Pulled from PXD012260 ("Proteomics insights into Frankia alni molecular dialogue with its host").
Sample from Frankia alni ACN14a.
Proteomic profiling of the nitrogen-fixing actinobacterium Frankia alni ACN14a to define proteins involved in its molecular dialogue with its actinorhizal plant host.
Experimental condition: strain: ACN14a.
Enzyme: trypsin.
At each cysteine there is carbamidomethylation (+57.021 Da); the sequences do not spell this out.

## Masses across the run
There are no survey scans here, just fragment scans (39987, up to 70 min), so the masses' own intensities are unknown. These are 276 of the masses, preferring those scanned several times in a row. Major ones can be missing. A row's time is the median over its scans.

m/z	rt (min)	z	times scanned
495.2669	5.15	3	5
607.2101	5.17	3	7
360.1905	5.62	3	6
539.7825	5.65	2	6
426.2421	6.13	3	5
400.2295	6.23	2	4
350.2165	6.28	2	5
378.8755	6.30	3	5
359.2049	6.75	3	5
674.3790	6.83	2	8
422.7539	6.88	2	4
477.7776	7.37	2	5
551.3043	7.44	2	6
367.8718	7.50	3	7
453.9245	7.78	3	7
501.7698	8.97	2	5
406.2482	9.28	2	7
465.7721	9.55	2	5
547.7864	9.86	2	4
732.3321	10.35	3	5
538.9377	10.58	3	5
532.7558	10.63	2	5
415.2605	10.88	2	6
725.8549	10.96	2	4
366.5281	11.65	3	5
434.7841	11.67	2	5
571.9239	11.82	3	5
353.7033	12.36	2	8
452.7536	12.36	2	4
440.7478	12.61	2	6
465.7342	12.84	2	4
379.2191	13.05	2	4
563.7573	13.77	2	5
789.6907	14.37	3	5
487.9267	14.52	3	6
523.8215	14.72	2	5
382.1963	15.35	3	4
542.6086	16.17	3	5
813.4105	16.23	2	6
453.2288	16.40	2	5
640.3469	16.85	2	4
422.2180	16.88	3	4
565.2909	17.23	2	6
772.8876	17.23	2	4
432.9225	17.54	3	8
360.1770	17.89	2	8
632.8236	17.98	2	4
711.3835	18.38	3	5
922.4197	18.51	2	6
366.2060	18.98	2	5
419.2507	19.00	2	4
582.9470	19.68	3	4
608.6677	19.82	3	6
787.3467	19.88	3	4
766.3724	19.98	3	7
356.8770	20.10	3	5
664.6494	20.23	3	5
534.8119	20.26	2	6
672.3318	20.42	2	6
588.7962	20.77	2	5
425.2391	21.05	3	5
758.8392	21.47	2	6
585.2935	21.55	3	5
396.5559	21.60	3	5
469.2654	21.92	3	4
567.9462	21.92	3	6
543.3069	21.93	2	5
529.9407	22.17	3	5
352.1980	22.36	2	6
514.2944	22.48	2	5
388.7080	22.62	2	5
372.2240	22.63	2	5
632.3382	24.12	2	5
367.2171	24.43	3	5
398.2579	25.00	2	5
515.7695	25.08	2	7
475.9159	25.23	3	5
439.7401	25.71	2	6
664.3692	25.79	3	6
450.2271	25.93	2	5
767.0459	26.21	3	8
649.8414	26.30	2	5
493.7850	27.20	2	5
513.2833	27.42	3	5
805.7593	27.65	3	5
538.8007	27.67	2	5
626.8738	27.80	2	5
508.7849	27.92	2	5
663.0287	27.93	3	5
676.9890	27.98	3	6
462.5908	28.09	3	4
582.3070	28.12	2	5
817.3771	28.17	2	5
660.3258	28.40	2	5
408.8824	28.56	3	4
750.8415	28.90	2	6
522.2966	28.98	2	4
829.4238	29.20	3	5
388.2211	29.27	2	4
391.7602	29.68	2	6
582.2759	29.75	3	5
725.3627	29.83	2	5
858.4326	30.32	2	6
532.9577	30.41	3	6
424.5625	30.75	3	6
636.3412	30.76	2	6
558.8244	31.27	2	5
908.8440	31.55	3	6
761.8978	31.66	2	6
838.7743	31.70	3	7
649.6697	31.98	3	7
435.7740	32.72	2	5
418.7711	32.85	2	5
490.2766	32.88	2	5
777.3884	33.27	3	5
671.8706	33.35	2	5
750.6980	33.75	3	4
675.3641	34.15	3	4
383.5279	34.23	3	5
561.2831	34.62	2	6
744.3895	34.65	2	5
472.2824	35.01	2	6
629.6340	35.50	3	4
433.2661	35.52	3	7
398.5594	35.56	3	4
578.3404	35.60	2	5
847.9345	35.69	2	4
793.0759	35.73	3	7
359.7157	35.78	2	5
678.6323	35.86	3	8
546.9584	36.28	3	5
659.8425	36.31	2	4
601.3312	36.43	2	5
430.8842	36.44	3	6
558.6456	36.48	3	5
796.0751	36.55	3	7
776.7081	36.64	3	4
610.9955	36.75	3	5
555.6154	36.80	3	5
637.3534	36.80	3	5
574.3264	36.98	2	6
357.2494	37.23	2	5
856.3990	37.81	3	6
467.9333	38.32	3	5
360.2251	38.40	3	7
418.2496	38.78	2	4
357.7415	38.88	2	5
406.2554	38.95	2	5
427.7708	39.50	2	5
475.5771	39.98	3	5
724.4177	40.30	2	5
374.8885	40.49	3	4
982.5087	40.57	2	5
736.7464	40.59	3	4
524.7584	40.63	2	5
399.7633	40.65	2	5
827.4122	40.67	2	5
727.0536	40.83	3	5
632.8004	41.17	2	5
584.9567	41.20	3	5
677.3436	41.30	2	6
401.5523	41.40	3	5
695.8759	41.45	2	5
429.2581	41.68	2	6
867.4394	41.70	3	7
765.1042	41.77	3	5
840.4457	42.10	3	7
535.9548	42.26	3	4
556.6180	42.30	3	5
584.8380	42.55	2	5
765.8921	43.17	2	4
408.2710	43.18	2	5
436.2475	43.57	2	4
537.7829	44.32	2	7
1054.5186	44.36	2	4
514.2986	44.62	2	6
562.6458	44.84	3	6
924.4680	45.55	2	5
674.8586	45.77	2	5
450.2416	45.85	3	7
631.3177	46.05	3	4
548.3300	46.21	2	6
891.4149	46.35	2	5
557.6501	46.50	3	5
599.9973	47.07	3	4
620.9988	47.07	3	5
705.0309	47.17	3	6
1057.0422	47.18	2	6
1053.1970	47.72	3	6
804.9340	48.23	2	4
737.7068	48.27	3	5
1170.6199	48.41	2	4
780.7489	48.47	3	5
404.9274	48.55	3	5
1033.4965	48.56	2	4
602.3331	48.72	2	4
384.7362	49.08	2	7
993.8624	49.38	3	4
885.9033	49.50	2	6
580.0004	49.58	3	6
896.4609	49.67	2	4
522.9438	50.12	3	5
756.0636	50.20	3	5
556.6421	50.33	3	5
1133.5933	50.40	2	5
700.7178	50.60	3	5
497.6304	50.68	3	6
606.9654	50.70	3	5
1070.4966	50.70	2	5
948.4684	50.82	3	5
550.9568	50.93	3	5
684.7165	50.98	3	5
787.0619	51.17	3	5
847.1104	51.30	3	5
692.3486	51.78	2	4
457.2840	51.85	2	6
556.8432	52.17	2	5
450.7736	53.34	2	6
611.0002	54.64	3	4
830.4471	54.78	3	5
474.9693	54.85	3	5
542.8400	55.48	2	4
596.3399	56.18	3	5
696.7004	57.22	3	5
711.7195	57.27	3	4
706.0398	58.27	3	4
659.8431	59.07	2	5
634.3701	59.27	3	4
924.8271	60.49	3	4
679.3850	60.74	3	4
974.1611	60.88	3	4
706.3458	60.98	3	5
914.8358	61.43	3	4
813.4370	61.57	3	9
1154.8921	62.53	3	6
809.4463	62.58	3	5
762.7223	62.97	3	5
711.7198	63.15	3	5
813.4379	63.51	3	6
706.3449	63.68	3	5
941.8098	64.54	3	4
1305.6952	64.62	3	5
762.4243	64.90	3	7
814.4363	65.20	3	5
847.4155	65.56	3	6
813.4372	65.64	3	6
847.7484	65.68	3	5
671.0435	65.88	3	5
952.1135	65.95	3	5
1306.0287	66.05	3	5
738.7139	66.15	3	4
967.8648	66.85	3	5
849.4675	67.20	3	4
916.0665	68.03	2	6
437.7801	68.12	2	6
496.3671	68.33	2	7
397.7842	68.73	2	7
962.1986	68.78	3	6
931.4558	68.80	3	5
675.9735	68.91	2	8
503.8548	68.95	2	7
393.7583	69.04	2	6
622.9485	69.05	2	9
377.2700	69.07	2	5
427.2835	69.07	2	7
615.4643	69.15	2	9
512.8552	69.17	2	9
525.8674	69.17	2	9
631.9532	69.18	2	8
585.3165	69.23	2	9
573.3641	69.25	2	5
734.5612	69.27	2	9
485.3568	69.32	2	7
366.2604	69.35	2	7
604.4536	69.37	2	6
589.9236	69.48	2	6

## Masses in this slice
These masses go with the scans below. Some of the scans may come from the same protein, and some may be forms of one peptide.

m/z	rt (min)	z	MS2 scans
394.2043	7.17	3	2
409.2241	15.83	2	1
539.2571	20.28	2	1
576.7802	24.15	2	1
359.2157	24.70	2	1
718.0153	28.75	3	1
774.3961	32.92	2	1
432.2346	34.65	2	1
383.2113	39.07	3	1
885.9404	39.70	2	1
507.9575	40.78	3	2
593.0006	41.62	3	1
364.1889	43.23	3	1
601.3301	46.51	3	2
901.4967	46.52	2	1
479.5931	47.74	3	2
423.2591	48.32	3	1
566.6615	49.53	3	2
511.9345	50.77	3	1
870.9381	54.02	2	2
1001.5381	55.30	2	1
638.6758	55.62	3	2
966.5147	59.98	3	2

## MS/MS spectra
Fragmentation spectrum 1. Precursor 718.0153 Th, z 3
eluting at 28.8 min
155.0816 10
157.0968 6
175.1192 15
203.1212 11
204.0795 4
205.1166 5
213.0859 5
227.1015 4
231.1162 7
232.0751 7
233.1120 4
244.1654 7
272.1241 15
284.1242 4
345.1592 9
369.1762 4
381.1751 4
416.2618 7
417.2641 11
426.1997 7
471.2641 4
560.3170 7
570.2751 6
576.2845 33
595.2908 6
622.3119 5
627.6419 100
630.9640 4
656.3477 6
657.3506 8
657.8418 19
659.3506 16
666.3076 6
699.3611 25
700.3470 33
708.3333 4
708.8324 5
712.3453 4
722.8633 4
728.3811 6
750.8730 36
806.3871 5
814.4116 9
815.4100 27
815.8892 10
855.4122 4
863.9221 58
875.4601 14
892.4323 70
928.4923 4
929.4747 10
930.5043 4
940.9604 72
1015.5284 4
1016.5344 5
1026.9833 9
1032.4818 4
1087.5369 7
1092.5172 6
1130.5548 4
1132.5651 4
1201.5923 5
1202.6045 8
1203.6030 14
Assigned peaks: 175.1192: y1+, 560.3170: y5+, 875.4601: y8+, 1087.5369: y10+, 657.8418: y12++, 750.8730: y14++, 863.9221: y16++, 892.4323: y17++, 940.9604: y18++, 627.6419: y18+++, 1026.9833: y20++, 157.0968: b2+, 272.1241: b3+, 369.1762: b4+, 426.1997: b5+, 806.3871: y15-H2O++, 855.4122: y16-NH3++, 712.3453: precursor-NH3+++, 155.0816: PG internal, 213.0859: DP internal, 227.1015: PE internal, 284.1242: GPE internal, 381.1751: PGPE internal
Peptide call: VGDPGPEGEARPDSEVSLQGR [near certain]
From: Transcriptional regulator, TETR family (FRAAL0314, Q0RTV8)

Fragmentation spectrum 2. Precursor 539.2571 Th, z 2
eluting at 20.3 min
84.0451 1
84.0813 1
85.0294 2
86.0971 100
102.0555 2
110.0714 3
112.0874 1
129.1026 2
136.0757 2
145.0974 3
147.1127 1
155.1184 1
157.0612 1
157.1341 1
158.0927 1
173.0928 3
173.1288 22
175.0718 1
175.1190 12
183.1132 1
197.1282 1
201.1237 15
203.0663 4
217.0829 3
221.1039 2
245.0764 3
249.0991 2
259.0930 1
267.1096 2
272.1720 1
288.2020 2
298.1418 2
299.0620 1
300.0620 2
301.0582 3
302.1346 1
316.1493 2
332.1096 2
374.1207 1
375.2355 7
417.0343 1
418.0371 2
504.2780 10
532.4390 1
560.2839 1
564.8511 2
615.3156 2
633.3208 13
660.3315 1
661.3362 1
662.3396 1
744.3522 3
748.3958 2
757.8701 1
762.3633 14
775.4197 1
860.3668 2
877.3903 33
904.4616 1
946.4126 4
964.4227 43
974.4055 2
Assigned peaks: 175.1190: y1+, 288.2020: y2+, 375.2355: y3+, 504.2780: y4+, 633.3208: y5+, 762.3633: y6+, 877.3903: y7+, 964.4227: y8+, 201.1237: b2+, 316.1493: b3+, 158.0927: y1-NH3+, 615.3156: y5-H2O+, 744.3522: y6-H2O+, 860.3668: y7-NH3+, 946.4126: y8-H2O+, 183.1132: b2-H2O+, 298.1418: b3-H2O+, 173.1288: a2+, 175.0718: SD-CO internal, 203.0663: SD internal, 217.0829: ES internal, 245.0764: DE internal, 259.0930: EE internal, 332.1096: SDE internal, 374.1207: DEE internal, 84.0451: immonium E-H2O, 86.0971: immonium L/I, 102.0555: immonium E, 112.0874: immonium R-NH3
Peptide call: ISDEEESIR [near certain]
From: SIS domain-containing protein (FRAAL1273, Q0RR87)

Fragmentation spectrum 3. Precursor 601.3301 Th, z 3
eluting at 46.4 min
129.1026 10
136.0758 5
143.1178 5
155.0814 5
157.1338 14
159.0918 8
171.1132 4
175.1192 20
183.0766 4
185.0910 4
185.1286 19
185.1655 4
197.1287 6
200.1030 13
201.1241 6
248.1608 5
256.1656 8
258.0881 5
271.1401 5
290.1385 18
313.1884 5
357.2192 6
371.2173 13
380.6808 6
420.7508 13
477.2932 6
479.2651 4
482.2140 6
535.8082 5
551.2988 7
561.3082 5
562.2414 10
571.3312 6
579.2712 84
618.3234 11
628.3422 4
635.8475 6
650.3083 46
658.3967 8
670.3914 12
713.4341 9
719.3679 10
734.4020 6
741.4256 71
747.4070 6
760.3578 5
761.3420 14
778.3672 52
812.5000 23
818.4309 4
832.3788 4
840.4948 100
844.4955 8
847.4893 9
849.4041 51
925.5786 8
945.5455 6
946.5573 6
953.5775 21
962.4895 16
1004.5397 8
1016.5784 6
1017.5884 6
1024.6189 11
Assigned peaks: 175.1192: y1+, 482.2140: y3+, 579.2712: y4+, 290.1385: y4++, 650.3083: y5+, 778.3672: y6+, 849.4041: y7+, 962.4895: y8+, 670.3914: b6+, 741.4256: b7+, 371.2173: b7++, 840.4948: b8+, 420.7508: b8++, 953.5775: b9+, 477.2932: b9++, 1024.6189: b10+, 562.2414: y4-NH3+, 761.3420: y6-NH3+, 832.3788: y7-NH3+, 713.4341: a7+, 812.5000: a8+, 925.5786: a9+, 143.1178: AV-CO internal, 157.1338: LA-CO internal, 171.1132: AV internal, 185.1286: LA internal, 200.1030: AQ internal, 201.1241: VT internal, 271.1401: AQA internal, 313.1884: LAQ internal
Peptide call: LREVTAAVLAQAPCFR [near certain]
From: Glutathionylspermidine synthase pre-ATP-grasp-like domain-containing protein (FRAAL4660, Q0RGT4)

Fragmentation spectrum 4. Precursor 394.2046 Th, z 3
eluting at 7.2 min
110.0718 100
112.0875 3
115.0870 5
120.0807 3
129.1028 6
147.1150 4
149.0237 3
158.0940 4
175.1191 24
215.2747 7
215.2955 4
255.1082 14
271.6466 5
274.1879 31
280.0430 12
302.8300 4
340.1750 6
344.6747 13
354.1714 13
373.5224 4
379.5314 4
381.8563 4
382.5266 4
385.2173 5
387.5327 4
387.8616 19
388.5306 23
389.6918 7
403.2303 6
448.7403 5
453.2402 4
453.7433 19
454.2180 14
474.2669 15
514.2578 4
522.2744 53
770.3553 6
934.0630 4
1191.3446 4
Assigned peaks: 175.1191: y1+, 274.1879: y2+, 403.2303: y3+, 474.2669: y4+, 448.7403: y7++, 522.2744: y8++, 354.1714: b5++, 389.6918: b6++, 454.2180: b7++, 158.0940: y1-NH3+, 385.2173: y3-H2O+, 388.5306: precursor-NH3+++, 110.0718: immonium H, 112.0875: immonium R-NH3, 120.0807: immonium F
Peptide call: HFREHAEVR [near certain]
From: Glutathionylspermidine synthase pre-ATP-grasp-like domain-containing protein (FRAAL4660, Q0RGT4)

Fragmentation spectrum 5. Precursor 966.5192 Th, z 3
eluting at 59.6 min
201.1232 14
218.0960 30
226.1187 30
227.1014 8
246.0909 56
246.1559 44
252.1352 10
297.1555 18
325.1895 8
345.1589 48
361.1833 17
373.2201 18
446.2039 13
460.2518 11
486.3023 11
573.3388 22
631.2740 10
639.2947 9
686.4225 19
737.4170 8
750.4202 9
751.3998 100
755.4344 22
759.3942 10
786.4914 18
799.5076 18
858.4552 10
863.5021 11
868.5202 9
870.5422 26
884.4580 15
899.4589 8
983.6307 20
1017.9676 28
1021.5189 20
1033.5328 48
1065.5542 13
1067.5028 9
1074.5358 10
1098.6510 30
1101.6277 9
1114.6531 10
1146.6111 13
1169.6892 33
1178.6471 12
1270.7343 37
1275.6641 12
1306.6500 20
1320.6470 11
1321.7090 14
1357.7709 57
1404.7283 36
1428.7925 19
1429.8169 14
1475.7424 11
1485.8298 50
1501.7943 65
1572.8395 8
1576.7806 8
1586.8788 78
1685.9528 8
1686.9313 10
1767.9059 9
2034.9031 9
Assigned peaks: 373.2201: y3+, 486.3023: y4+, 325.1895: y5++, 750.4202: y6+, 863.5021: y7+, 1065.5542: y9+, 1178.6471: y10+, 1404.7283: y12+, 1501.7943: y13+, 751.3998: y13++, 1572.8395: y14+, 899.4589: y17++, 755.4344: b7+, 868.5202: b8+, 1275.6641: y24-NH3++, 737.4170: b7-H2O+, 226.1187: PGA internal, 297.1555: PGAA internal
Peptide call: QVTELLAIETPGAAPPELSDLTYLPTR selected as M+2 [near certain]
From: Glutathionylspermidine synthase pre-ATP-grasp-like domain-containing protein (FRAAL4660, Q0RGT4)

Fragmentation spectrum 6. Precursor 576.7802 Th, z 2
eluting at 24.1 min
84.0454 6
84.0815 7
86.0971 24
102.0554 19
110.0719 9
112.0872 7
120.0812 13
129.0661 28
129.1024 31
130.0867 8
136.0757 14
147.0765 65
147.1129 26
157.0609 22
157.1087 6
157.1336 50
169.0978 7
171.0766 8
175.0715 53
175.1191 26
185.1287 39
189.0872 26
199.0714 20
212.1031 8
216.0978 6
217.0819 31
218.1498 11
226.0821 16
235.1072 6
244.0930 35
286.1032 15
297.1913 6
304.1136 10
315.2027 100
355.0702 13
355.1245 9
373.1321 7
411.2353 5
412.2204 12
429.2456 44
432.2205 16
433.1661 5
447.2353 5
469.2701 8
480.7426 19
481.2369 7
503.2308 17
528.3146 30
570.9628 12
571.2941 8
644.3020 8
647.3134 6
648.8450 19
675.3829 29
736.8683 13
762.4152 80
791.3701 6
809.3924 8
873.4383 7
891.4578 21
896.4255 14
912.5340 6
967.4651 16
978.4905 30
Assigned peaks: 147.1129: y1+, 218.1498: y2+, 315.2027: y3+, 429.2456: y4+, 528.3146: y5+, 675.3829: y6+, 762.4152: y7+, 891.4578: y8+, 978.4905: y9+, 175.0715: b2+, 129.1024: y1-H2O+, 130.0867: y1-NH3+, 297.1913: y3-H2O+, 411.2353: y4-H2O+, 412.2204: y4-NH3+, 480.7426: y9-H2O++, 481.2369: y9-NH3++, 157.0609: b2-H2O+, 244.0930: b3-H2O+, 373.1321: b4-H2O+, 147.0765: a2+, 169.0978: PA internal, 189.0872: SE-CO internal, 199.0714: SE-H2O internal, 212.1031: NP internal, 217.0819: SE internal, 235.1072: SF internal, 286.1032: SSE-H2O internal, 304.1136: SSE internal, 84.0454: immonium E-H2O, 84.0815: immonium K-NH3, 102.0554: immonium E, 120.0812: immonium F
Peptide call: SSSESFVNPAK [near certain]
From: SIS domain-containing protein (FRAAL1273, Q0RR87)

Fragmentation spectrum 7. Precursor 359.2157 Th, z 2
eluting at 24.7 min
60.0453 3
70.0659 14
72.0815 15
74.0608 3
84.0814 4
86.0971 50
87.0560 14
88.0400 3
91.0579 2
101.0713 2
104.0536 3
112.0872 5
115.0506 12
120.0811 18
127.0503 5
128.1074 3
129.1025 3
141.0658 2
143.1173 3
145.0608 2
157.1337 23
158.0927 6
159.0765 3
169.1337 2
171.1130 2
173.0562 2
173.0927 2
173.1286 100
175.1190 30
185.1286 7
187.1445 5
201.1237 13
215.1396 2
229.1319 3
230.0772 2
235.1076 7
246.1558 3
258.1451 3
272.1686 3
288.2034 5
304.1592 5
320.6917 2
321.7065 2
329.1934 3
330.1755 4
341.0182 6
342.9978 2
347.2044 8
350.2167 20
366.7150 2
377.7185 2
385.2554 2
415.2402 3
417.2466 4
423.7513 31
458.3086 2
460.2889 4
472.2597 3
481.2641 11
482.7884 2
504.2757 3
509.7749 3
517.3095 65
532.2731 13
Assigned peaks: 175.1190: y1+, 246.1558: y2+, 347.2044: y3+, 460.2889: y4+, 517.3095: y5+, 201.1237: b2+, 258.1451: b3+, 158.0927: y1-NH3+, 229.1319: y2-NH3+, 329.1934: y3-H2O+, 330.1755: y3-NH3+, 60.0453: a1+, 173.1286: a2+, 143.1173: LG-CO internal, 171.1130: LG internal, 173.0927: TA internal, 187.1445: LT-CO internal, 215.1396: LT internal, 74.0608: immonium T, 86.0971: immonium L/I, 112.0872: immonium R-NH3
Peptide call: SLGLTAR [near certain]
From: Phospho-N-acetylmuramoyl-pentapeptide-transferase (mraY, Q0RNP4)

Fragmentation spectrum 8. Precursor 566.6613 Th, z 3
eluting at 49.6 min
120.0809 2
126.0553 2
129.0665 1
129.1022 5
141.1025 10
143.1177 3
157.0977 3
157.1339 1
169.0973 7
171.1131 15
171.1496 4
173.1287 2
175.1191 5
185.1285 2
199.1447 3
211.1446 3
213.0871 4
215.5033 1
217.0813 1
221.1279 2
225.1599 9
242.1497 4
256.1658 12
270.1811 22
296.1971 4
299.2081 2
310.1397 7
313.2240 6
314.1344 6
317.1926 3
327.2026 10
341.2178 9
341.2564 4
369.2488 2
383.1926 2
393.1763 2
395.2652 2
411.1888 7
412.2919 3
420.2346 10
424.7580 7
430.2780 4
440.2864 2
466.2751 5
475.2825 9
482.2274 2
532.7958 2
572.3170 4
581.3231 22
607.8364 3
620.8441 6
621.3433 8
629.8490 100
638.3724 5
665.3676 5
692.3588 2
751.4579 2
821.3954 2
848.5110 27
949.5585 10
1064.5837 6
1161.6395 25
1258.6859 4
Assigned peaks: 175.1191: y1+, 317.1926: y3+, 430.2780: y4+, 638.3724: y6+, 751.4579: y7+, 848.5110: y8+, 424.7580: y8++, 949.5585: y9+, 475.2825: y9++, 1064.5837: y10+, 532.7958: y10++, 1161.6395: y11+, 581.3231: y11++, 1258.6859: y12+, 629.8490: y12++, 665.3676: y13++, 171.1131: b2+, 270.1811: b3+, 369.2488: b4+, 440.2864: b5+, 621.3433: y6-NH3+, 466.2751: y9-H2O++, 572.3170: y11-H2O++, 620.8441: y12-H2O++, 143.1177: a2+, 341.2564: a4+, 412.2919: a5+, 129.1022: GV-CO internal, 141.1025: AP-CO internal, 157.0977: GV internal, 157.1339: LA-CO internal, 169.0973: AP internal, 171.1496: VV-CO internal, 185.1285: LA internal, 199.1447: VV internal, 211.1446: PL internal, 213.0871: PD internal, 217.0813: DT internal, 256.1658: GVV internal, 310.1397: PPD internal, 314.1344: PDT internal, 327.2026: GVVA internal, 411.1888: PPDT internal
Peptide call: IGVVAPPDTPLAHLAAR [near certain]
From: SIS domain-containing protein (FRAAL1273, Q0RR87)

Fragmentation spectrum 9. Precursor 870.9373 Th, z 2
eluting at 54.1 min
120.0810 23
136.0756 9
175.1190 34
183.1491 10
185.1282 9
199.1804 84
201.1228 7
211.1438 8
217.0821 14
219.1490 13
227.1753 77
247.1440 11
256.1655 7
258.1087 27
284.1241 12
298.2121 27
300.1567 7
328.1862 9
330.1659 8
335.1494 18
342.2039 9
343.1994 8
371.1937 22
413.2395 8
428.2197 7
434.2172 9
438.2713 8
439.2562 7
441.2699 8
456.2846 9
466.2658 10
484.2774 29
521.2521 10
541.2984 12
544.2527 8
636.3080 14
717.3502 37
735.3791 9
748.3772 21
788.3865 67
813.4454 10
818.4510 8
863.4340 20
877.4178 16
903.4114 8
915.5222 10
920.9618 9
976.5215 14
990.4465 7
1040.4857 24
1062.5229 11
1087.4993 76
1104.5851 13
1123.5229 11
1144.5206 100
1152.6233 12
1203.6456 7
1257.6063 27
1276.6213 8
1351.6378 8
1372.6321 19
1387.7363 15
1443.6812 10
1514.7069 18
Assigned peaks: 175.1190: y1+, 335.1494: y2+, 434.2172: y3+, 717.3502: y5+, 788.3865: y6+, 903.4114: y7+, 990.4465: y8+, 1087.4993: y9+, 544.2527: y9++, 1144.5206: y10+, 1257.6063: y11+, 1372.6321: y12+, 1443.6812: y13+, 1514.7069: y14+, 227.1753: b2+, 298.2121: b3+, 484.2774: b5+, 466.2658: b5-H2O+, 199.1804: a2+, 456.2846: a5+, 185.1282: IA internal, 256.1655: IAA internal, 258.1087: AAD internal, 284.1241: DAP internal, 300.1567: ADL internal, 371.1937: IAAD internal
Peptide call: LIAADLGPSDAPWVCR [near certain]
From: Glutathionylspermidine synthase pre-ATP-grasp-like domain-containing protein (FRAAL4660, Q0RGT4)
Likely interfering peptide: LIVDLM(ox)YEGGISQMR (2+, m/z 870.94): 441.2699: b4+, 521.2521: y4+, 748.3772: y7+, 877.4178: y8+, 1040.4857: y9+

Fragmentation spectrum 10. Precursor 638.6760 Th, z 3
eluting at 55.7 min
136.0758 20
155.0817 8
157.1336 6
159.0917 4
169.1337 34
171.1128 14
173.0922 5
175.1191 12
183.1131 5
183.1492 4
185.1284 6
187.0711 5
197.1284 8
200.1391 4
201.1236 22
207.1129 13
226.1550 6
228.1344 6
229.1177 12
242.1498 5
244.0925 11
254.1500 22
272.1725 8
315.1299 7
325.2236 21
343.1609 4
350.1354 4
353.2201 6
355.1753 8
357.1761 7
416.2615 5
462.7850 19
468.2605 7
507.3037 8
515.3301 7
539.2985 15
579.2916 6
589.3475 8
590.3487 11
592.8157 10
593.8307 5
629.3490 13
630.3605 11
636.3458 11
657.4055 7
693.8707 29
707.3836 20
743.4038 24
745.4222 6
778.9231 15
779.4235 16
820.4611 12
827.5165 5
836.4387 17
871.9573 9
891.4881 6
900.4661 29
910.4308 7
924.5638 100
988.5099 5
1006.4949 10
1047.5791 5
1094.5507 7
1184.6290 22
Assigned peaks: 175.1191: y1+, 593.8307: y11++, 629.3490: y12++, 693.8707: y13++, 743.4038: y14++, 778.9231: y15++, 836.4387: y16++, 871.9573: y17++, 900.4661: y18++, 171.1128: b2+, 242.1498: b3+, 357.1761: b4+, 244.0925: GAD internal, 315.1299: GADA internal, 343.1609: EAAA internal, 779.4235: y15++ iso1
Peptide call: LGADAVEAAAARLEEVATR selected as M+1 [near certain]
From: SIS domain-containing protein (FRAAL1273, Q0RR87)

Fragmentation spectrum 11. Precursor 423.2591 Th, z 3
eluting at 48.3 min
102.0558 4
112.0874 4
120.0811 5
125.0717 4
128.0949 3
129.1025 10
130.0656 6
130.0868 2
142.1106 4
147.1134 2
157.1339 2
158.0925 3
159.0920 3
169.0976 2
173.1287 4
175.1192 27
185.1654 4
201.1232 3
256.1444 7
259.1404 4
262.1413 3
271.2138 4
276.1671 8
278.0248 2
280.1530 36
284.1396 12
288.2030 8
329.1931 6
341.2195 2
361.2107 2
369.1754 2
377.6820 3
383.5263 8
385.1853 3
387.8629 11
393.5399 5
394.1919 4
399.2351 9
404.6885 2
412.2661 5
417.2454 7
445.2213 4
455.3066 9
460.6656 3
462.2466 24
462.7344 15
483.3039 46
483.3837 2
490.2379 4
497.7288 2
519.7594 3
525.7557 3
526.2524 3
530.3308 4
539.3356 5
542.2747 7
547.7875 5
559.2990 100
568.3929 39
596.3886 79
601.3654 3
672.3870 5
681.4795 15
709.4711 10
Assigned peaks: 175.1192: y1+, 276.1671: y2+, 462.2466: y3+, 559.2990: y4+, 280.1530: y4++, 672.3870: y5+, 412.2661: b4+, 483.3039: b5+, 596.3886: b6+, 709.4711: b7+, 158.0925: y1-NH3+, 259.1404: y2-NH3+, 445.2213: y3-NH3+, 542.2747: y4-NH3+, 455.3066: a5+, 568.3929: a6+, 681.4795: a7+, 256.1444: PW-CO internal, 284.1396: PW internal, 385.1853: PWT internal, 112.0874: immonium R-NH3, 159.0920: immonium W
Peptide call: RLAAALLPWTR [near certain]
From: Glutathionylspermidine synthase pre-ATP-grasp-like domain-containing protein (FRAAL4660, Q0RGT4)

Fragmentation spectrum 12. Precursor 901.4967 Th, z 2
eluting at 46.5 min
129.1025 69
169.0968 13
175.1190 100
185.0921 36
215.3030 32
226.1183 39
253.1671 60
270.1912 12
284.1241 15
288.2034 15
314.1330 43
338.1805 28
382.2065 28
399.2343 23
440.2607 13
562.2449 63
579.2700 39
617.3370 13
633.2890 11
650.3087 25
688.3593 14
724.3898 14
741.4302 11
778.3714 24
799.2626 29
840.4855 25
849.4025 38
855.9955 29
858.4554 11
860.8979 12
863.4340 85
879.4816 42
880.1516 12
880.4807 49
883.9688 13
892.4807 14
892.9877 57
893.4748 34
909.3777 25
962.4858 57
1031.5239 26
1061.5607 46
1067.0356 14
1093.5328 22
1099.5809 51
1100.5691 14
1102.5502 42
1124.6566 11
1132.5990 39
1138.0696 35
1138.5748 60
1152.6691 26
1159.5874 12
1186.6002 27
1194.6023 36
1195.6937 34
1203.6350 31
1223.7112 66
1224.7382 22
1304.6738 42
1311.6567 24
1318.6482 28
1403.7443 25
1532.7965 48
The same neutral mass as scan 3, at another charge and at about the same time. The peaks in common include scan 3's b7+, b8+, y1+, y4+, y5+, y6+, y7+ and y8+.
Assigned peaks: 175.1190: y1+, 579.2700: y4+, 650.3087: y5+, 778.3714: y6+, 849.4025: y7+, 962.4858: y8+, 1061.5607: y9+, 1132.5990: y10+, 1203.6350: y11+, 1304.6738: y12+, 1403.7443: y13+, 1532.7965: y14+, 270.1912: b2+, 399.2343: b3+, 741.4302: b7+, 840.4855: b8+, 1152.6691: b11+, 1223.7112: b12+, 562.2449: y4-NH3+, 633.2890: y5-NH3+, 1186.6002: y11-NH3+, 253.1671: b2-NH3+, 382.2065: b3-NH3+, 724.3898: b7-NH3+, 892.4807: precursor-H2O++, 892.9877: precursor-NH3++, 169.0968: AP internal
Peptide call: LREVTAAVLAQAPCFR [very likely]
From: Glutathionylspermidine synthase pre-ATP-grasp-like domain-containing protein (FRAAL4660, Q0RGT4)

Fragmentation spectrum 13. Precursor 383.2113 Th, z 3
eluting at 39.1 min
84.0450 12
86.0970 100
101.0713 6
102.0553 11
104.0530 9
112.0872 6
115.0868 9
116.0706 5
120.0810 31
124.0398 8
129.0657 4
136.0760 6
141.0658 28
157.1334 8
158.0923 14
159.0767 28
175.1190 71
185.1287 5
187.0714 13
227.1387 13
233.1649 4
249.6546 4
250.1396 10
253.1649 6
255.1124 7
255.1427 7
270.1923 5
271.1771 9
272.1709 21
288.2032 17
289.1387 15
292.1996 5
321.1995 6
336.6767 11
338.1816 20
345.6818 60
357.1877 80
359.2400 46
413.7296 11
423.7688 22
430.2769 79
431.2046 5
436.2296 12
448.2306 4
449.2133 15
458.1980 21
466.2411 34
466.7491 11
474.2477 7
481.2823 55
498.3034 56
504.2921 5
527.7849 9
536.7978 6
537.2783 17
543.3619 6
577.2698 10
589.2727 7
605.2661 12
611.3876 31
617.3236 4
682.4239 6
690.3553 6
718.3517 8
Assigned peaks: 175.1190: y1+, 288.2032: y2+, 359.2400: y3+, 430.2769: y4+, 543.3619: y5+, 423.7688: y7++, 481.2823: y8++, 187.0714: b2+, 458.1980: b4+, 605.2661: b5+, 718.3517: b6+, 158.0923: y1-NH3+, 271.1771: y2-NH3+, 536.7978: y9-H2O++, 159.0767: a2+, 577.2698: a5+, 690.3553: a6+, 157.1334: LA-CO internal, 185.1287: LA internal, 84.0450: immonium E-H2O, 86.0970: immonium L/I, 102.0553: immonium E, 112.0872: immonium R-NH3, 120.0810: immonium F
Peptide call: GEDRFLAALR [near certain]
From: Glutathionylspermidine synthase pre-ATP-grasp-like domain-containing protein (FRAAL4660, Q0RGT4)
Likely interfering peptide: LRLDLAQYR (3+, m/z 383.22): 270.1923: b2+, 338.1816: y2+, 466.2411: y3+, 498.3034: b4+, 537.2783: y4+, 611.3876: b5+, 682.4239: b6+

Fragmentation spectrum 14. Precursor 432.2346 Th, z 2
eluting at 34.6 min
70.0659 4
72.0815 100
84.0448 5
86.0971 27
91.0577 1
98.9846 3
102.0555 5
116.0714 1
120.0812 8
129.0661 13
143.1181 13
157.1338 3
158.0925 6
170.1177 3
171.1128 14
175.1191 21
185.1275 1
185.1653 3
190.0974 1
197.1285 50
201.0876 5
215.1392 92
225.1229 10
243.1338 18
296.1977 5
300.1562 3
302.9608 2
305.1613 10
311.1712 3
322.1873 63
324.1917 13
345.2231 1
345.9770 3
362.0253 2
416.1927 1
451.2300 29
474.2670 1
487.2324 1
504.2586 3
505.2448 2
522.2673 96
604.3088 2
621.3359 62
Assigned peaks: 175.1191: y1+, 322.1873: y2+, 451.2300: y3+, 522.2673: y4+, 621.3359: y5+, 311.1712: y5++, 243.1338: b2+, 158.0925: y1-NH3+, 305.1613: y2-NH3+, 504.2586: y4-H2O+, 505.2448: y4-NH3+, 604.3088: y5-NH3+, 225.1229: b2-H2O+, 324.1917: b3-H2O+, 102.0555: a1+, 215.1392: a2+, 143.1181: VA-CO internal, 171.1128: VA internal, 201.0876: AE internal, 300.1562: VAE internal, 72.0815: immonium V, 84.0448: immonium E-H2O, 86.0971: immonium L/I, 120.0812: immonium F
Peptide call: EIVAEFR [near certain]
From: Glutathionylspermidine synthase pre-ATP-grasp-like domain-containing protein (FRAAL4660, Q0RGT4)

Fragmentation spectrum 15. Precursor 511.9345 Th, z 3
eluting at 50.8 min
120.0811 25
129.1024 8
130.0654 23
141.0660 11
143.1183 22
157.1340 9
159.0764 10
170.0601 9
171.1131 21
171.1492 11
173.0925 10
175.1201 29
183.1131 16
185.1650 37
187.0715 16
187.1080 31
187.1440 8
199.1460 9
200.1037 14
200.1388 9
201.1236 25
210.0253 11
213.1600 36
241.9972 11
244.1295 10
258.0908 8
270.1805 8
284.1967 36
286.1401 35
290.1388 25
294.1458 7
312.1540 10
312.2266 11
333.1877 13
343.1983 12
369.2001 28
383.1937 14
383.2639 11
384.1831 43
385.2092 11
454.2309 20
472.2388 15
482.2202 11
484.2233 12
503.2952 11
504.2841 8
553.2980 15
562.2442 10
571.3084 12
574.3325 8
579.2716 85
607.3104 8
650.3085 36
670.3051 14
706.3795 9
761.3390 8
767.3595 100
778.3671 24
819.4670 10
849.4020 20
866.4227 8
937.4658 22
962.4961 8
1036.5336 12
Assigned peaks: 175.1201: y1+, 482.2202: y3+, 579.2716: y4+, 290.1388: y4++, 650.3085: y5+, 778.3671: y6+, 849.4020: y7+, 962.4961: y8+, 472.2388: b5+, 571.3084: b6+, 562.2442: y4-NH3+, 761.3390: y6-NH3+, 312.1540: b3-H2O+, 383.1937: b4-H2O+, 454.2309: b5-H2O+, 553.2980: b6-H2O+, 201.1236: a2+, 244.1295: TAA internal, 284.1967: AVL internal, 343.1983: VTAA internal, 120.0811: immonium F
Peptide call: EVTAAVLAQAPCFR selected as M+1 [near certain]
From: Glutathionylspermidine synthase pre-ATP-grasp-like domain-containing protein (FRAAL4660, Q0RGT4)

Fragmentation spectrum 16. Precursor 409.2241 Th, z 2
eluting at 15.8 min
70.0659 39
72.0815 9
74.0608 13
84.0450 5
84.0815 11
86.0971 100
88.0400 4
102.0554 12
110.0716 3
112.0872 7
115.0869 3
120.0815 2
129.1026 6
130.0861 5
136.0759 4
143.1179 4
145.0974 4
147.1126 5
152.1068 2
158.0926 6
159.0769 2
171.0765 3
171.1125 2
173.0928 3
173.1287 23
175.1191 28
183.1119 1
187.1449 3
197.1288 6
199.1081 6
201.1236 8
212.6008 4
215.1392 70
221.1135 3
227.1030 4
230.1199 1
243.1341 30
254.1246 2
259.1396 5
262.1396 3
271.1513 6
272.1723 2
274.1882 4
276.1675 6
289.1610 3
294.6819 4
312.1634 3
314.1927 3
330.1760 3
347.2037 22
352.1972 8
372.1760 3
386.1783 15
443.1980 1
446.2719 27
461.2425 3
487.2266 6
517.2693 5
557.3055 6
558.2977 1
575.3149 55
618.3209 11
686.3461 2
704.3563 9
Assigned peaks: 175.1191: y1+, 276.1675: y2+, 347.2037: y3+, 446.2719: y4+, 575.3149: y5+, 704.3563: y6+, 243.1341: b2+, 372.1760: b3+, 158.0926: y1-NH3+, 259.1396: y2-NH3+, 330.1760: y3-NH3+, 557.3055: y5-H2O+, 686.3461: y6-H2O+, 215.1392: a2+, 143.1179: VA-CO internal, 145.0974: AT-CO internal, 171.1125: VA internal, 173.0928: AT internal, 72.0815: immonium V, 74.0608: immonium T, 84.0450: immonium E-H2O, 86.0971: immonium L/I, 102.0554: immonium E, 112.0872: immonium R-NH3
Peptide call: LEEVATR [near certain]
From: SIS domain-containing protein (FRAAL1273, Q0RR87)

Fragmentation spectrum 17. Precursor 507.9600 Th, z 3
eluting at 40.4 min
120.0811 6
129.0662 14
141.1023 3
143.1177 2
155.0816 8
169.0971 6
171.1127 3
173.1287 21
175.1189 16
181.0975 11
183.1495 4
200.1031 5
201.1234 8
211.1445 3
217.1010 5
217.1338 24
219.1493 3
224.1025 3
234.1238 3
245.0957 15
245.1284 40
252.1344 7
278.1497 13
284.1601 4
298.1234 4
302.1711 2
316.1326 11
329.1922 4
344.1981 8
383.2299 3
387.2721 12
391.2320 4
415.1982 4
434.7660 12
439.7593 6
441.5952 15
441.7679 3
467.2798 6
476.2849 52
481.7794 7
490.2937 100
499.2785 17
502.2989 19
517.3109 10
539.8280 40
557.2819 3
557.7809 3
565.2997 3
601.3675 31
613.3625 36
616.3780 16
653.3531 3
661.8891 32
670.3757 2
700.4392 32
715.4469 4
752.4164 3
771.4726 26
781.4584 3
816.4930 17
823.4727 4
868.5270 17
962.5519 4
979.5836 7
Assigned peaks: 175.1189: y1+, 329.1922: y3+, 670.3757: y6+, 441.7679: y8++, 979.5836: y9+, 490.2937: y9++, 539.8280: y10++, 661.8891: y12++, 441.5952: y12+++, 129.0662: b2+, 200.1031: b3+, 653.3531: y6-NH3+, 752.4164: y7-NH3+, 962.5519: y9-NH3+, 481.7794: y9-NH3++, 344.1981: PFV internal, 120.0811: immonium F
Peptide call: AGAPFVPLVGQRPGR [near certain]
From: SIS domain-containing protein (FRAAL1273, Q0RR87)
Likely interfering peptide: M(ox)PAVVDLVR (2+, m/z 508.28): 245.0957: b2+, 316.1326: b3+, 387.2721: y3+, 415.1982: b4+, 502.2989: y4+, 601.3675: y5+, 700.4392: y6+, 771.4726: y7+, 868.5270: y8+

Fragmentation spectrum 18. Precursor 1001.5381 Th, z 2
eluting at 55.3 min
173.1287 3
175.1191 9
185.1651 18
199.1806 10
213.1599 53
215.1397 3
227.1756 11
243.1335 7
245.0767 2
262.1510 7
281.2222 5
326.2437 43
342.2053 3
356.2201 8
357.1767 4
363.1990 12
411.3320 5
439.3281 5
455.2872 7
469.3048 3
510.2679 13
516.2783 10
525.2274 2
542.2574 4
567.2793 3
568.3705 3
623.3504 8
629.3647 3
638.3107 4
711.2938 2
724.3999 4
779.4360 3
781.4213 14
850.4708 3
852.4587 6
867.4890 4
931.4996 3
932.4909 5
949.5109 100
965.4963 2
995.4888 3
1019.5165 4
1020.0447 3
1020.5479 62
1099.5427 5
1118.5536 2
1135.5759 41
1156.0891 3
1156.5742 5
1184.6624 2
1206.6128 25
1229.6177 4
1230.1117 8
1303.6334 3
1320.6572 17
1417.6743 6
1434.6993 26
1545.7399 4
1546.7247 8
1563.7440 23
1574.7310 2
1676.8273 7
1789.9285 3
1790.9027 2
Assigned peaks: 175.1191: y1+, 262.1510: y2+, 363.1990: y3+, 510.2679: y4+, 623.3504: y5+, 724.3999: y6+, 781.4213: y7+, 852.4587: y8+, 949.5109: y9+, 1020.5479: y10+, 1135.5759: y11+, 1206.6128: y12+, 1320.6572: y13+, 1434.6993: y14+, 1563.7440: y15+, 1676.8273: y16+, 213.1599: b2+, 326.2437: b3+, 439.3281: b4+, 568.3705: b5+, 867.4890: b8+, 931.4996: y9-H2O+, 932.4909: y9-NH3+, 1118.5536: y11-NH3+, 1303.6334: y13-NH3+, 1417.6743: y14-NH3+, 1545.7399: y15-H2O+, 1546.7247: y15-NH3+, 779.4360: b7-NH3+, 850.4708: b8-NH3+, 965.4963: b9-NH3+, 185.1651: a2+, 411.3320: a4+, 199.1806: LL-CO internal, 215.1397: TL internal, 227.1756: LL internal, 243.1335: LE internal, 356.2201: LLE internal, 357.1767: LEN internal, 455.2872: VLLE internal
Peptide call: LVLLENNADAPAGTLFTSR [near certain]
From: Glutathionylspermidine synthase pre-ATP-grasp-like domain-containing protein (FRAAL4660, Q0RGT4)

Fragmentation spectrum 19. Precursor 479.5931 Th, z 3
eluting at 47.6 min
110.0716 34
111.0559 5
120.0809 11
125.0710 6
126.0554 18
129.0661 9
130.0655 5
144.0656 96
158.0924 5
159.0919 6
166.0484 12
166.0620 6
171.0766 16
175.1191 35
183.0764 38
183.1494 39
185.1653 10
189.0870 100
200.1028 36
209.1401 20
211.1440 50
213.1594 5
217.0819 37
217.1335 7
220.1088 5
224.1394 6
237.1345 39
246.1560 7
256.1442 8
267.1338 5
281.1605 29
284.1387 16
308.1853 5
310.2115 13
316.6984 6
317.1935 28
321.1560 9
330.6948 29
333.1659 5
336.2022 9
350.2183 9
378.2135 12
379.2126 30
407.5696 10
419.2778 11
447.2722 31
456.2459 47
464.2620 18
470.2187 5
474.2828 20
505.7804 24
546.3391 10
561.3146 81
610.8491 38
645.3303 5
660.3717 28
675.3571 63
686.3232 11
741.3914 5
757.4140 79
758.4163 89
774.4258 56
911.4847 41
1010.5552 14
Assigned peaks: 175.1191: y1+, 246.1560: y2+, 317.1935: y3+, 464.2620: y4+, 561.3146: y5+, 281.1605: y5++, 675.3571: y6+, 774.4258: y7+, 911.4847: y8+, 456.2459: y8++, 1010.5552: y9+, 505.7804: y9++, 610.8491: y11++, 407.5696: y11+++, 217.0819: b2+, 158.0924: y1-NH3+, 645.3303: b6-H2O+, 189.0870: a2+, 183.1494: PL-CO internal, 185.1653: LV-CO internal, 209.1401: VH-CO internal, 211.1440: PL internal, 213.1594: LV internal, 237.1345: VH internal, 310.2115: PLV internal, 336.2022: VHV internal, 350.2183: LVH internal, 447.2722: PLVH internal, 546.3391: PLVHV internal, 110.0716: immonium H, 120.0809: immonium F
Peptide call: DTPLVHVNPFAAR [near certain]
From: Glutathionylspermidine synthase pre-ATP-grasp-like domain-containing protein (FRAAL4660, Q0RGT4)

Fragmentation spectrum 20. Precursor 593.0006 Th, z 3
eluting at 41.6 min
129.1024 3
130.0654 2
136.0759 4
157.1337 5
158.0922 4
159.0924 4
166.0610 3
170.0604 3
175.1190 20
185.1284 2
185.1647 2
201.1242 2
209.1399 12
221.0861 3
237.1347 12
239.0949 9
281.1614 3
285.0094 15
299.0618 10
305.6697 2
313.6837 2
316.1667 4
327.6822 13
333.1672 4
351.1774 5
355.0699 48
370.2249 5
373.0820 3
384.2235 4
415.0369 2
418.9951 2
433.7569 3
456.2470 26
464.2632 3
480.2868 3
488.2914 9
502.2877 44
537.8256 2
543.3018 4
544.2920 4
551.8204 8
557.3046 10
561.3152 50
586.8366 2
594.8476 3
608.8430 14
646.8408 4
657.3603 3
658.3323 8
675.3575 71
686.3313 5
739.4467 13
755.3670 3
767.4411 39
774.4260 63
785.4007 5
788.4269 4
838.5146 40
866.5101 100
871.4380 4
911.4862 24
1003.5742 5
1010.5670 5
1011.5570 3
Against scan 19, this peptide measures about 340.22 Da heavier. Shared peaks include that scan's y1+, y4+, y5+, y5++, y6+, y7+, y8+ and y8++. Moved by the same mass: that scan's b2+ to 557.3046 (b5+ here).
Assigned peaks: 175.1190: y1+, 464.2632: y4+, 561.3152: y5+, 281.1614: y5++, 675.3575: y6+, 774.4260: y7+, 911.4862: y8+, 456.2470: y8++, 185.1284: b2+, 557.3046: b5+, 327.6822: b6++, 767.4411: b7+, 384.2235: b7++, 866.5101: b8+, 433.7569: b8++, 1003.5742: b9+, 502.2877: b9++, 551.8204: b10++, 608.8430: b11++, 158.0922: y1-NH3+, 544.2920: y5-NH3+, 658.3323: y6-NH3+, 788.4269: y14-NH3++, 157.1337: a2+, 739.4467: a7+, 838.5146: a8+, 209.1399: VH-CO internal, 237.1347: VH internal, 316.1667: PFA internal, 351.1774: HVN internal
Peptide call: ALRDTPLVHVNPFAAR [near certain]
From: Glutathionylspermidine synthase pre-ATP-grasp-like domain-containing protein (FRAAL4660, Q0RGT4)

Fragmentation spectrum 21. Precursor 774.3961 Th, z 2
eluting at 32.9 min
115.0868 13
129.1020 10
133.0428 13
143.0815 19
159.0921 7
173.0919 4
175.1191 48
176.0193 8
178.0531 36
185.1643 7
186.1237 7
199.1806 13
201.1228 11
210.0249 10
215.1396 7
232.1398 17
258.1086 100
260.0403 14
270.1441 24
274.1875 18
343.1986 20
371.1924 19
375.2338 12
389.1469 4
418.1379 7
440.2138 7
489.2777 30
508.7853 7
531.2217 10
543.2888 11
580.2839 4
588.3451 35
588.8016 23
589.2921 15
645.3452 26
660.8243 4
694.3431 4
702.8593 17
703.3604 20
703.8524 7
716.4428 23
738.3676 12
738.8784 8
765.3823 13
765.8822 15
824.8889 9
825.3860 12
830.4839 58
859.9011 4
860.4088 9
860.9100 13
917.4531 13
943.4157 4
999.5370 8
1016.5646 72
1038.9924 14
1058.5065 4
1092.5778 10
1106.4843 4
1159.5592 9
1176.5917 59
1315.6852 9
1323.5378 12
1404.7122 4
Assigned peaks: 175.1191: y1+, 274.1875: y2+, 375.2338: y3+, 489.2777: y4+, 588.3451: y5+, 716.4428: y6+, 830.4839: y7+, 1016.5646: y8+, 508.7853: y8++, 1176.5917: y9+, 588.8016: y9++, 645.3452: y10++, 1404.7122: y11+, 702.8593: y11++, 738.3676: y12++, 143.0815: b2+, 258.1086: b3+, 371.1924: b4+, 531.2217: b5+, 1058.5065: b9+, 999.5370: y8-NH3+, 1159.5592: y9-NH3+, 580.2839: y9-NH3++, 694.3431: y11-NH3++, 115.0868: a2+, 343.1986: a4+, 765.3823: precursor-NH3++, 201.1228: TV internal, 389.1469: DLC internal, 133.0428: immonium C(cam), 159.0921: immonium W, 703.3604: y11++ iso1, 765.8822: precursor-NH3++ iso1
Peptide call: AADLCWNKVNTVR selected as M+1 [near certain]
From: Glutathionylspermidine synthase pre-ATP-grasp-like domain-containing protein (FRAAL4660, Q0RGT4)

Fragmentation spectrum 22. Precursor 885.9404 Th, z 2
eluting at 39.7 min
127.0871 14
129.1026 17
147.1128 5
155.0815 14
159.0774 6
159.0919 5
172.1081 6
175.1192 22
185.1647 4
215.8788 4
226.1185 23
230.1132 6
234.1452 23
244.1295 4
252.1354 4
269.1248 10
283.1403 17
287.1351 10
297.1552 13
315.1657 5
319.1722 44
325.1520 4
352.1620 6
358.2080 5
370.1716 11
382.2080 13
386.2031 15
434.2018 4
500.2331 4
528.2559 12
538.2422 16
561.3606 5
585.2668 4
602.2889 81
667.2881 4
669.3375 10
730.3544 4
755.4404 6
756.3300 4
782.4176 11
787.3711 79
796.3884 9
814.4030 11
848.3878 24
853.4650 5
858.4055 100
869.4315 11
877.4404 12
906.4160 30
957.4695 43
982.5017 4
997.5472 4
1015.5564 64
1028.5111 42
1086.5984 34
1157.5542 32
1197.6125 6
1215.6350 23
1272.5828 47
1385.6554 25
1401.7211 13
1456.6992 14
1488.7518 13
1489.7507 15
Assigned peaks: 175.1192: y1+, 319.1722: y3+, 434.2018: y4+, 602.2889: y6+, 730.3544: y7+, 787.3711: y8+, 858.4055: y9+, 957.4695: y10+, 1028.5111: y11+, 1157.5542: y12+, 1272.5828: y13+, 1385.6554: y14+, 1456.6992: y15+, 244.1295: b3+, 315.1657: b4+, 386.2031: b5+, 814.4030: b9+, 585.2668: y6-NH3+, 226.1185: b3-H2O+, 297.1552: b4-H2O+, 796.3884: b9-H2O+, 129.1026: a2+, 358.2080: a5+, 159.0774: SA internal, 230.1132: SAA internal, 283.1403: GQP internal
Peptide call: GVSAALDEAVAGQPADSGR [very likely]
From: Transcriptional regulator, TETR family (FRAAL0314, Q0RTV8)

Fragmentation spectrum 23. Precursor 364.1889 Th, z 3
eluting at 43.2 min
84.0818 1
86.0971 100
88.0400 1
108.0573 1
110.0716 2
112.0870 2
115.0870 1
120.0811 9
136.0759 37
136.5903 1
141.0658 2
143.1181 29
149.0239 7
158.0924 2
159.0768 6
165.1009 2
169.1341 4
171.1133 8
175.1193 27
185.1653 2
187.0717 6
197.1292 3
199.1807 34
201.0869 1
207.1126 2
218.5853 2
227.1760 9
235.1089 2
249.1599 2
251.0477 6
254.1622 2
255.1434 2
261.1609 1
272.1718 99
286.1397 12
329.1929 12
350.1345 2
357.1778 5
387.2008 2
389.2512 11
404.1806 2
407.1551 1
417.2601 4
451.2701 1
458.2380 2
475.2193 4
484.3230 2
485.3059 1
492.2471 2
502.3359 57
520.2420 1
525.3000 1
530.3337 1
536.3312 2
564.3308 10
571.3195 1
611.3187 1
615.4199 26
Assigned peaks: 175.1193: y1+, 272.1718: y2+, 136.5903: y2++, 387.2008: y3+, 458.2380: y4+, 571.3195: y5+, 171.1133: b2+, 286.1397: b3+, 357.1778: b4+, 520.2420: b5+, 158.0924: y1-NH3+, 254.1622: y2-H2O+, 255.1434: y2-NH3+, 143.1181: a2+, 492.2471: a5+, 159.0768: DA-CO internal, 187.0717: DA internal, 207.1126: AY-CO internal, 235.1089: AY internal, 350.1345: DAY internal, 86.0971: immonium L/I, 88.0400: immonium D, 112.0870: immonium R-NH3, 136.0759: immonium Y
Peptide call: GLDAYLADPR [near certain]
From: Glutathionylspermidine synthase pre-ATP-grasp-like domain-containing protein (FRAAL4660, Q0RGT4)

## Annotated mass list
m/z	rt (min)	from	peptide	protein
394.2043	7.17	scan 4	HFREHAEVR	Glutathionylspermidine synthase pre-ATP-grasp-like domain-containing protein (Q0RGT4)
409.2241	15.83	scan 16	LEEVATR	SIS domain-containing protein (Q0RR87)
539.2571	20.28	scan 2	ISDEEESIR	SIS domain-containing protein (Q0RR87)
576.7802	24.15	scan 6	SSSESFVNPAK	SIS domain-containing protein (Q0RR87)
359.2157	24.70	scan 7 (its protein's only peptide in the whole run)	SLGLTAR	mraY (rests on one peptide)
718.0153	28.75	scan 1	VGDPGPEGEARPDSEVSLQGR	Transcriptional regulator, TETR family (Q0RTV8)
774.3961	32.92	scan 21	AADLCWNKVNTVR selected as M+1	Glutathionylspermidine synthase pre-ATP-grasp-like domain-containing protein (Q0RGT4)
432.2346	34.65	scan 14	EIVAEFR	Glutathionylspermidine synthase pre-ATP-grasp-like domain-containing protein (Q0RGT4)
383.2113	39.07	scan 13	GEDRFLAALR	Glutathionylspermidine synthase pre-ATP-grasp-like domain-containing protein (Q0RGT4)
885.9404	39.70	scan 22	GVSAALDEAVAGQPADSGR	Transcriptional regulator, TETR family (Q0RTV8)
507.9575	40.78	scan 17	AGAPFVPLVGQRPGR	SIS domain-containing protein (Q0RR87)
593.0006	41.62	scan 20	ALRDTPLVHVNPFAAR	Glutathionylspermidine synthase pre-ATP-grasp-like domain-containing protein (Q0RGT4)
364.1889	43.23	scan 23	GLDAYLADPR	Glutathionylspermidine synthase pre-ATP-grasp-like domain-containing protein (Q0RGT4)
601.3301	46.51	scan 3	LREVTAAVLAQAPCFR	Glutathionylspermidine synthase pre-ATP-grasp-like domain-containing protein (Q0RGT4)
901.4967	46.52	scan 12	LREVTAAVLAQAPCFR	Glutathionylspermidine synthase pre-ATP-grasp-like domain-containing protein (Q0RGT4)
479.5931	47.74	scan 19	DTPLVHVNPFAAR	Glutathionylspermidine synthase pre-ATP-grasp-like domain-containing protein (Q0RGT4)
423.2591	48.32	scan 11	RLAAALLPWTR	Glutathionylspermidine synthase pre-ATP-grasp-like domain-containing protein (Q0RGT4)
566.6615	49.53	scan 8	IGVVAPPDTPLAHLAAR	SIS domain-containing protein (Q0RR87)
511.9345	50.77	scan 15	EVTAAVLAQAPCFR selected as M+1	Glutathionylspermidine synthase pre-ATP-grasp-like domain-containing protein (Q0RGT4)
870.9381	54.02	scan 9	LIAADLGPSDAPWVCR	Glutathionylspermidine synthase pre-ATP-grasp-like domain-containing protein (Q0RGT4)
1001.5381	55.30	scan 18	LVLLENNADAPAGTLFTSR	Glutathionylspermidine synthase pre-ATP-grasp-like domain-containing protein (Q0RGT4)
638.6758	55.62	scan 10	LGADAVEAAAARLEEVATR selected as M+1	SIS domain-containing protein (Q0RR87)
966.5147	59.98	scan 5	QVTELLAIETPGAAPPELSDLTYLPTR selected as M+2	Glutathionylspermidine synthase pre-ATP-grasp-like domain-containing protein (Q0RGT4)

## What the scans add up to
- Scans 1 and 22: 2 peptides of Transcriptional regulator, TETR family (FRAAL0314, Q0RTV8). These scans cover residues 121-139 and 246-266 of its 273 residues.
- Scans 2, 6, 8, 10, 16 and 17: 6 peptides of SIS domain-containing protein (FRAAL1273, Q0RR87). These scans cover residues 128-159, 181-199, 202-212 and 298-306 of its 387 residues.
- Scans 3, 4, 5, 9, 11, 12, 13, 14, 15, 18, 19, 20, 21 and 23: 13 peptides of Glutathionylspermidine synthase pre-ATP-grasp-like domain-containing protein (FRAAL4660, Q0RGT4). These scans cover residues 13-28, 66-74, 86-101, 113-131, 138-174, 209-215, 218-227, 242-254, 271-286 and 313-323 of its 454 residues.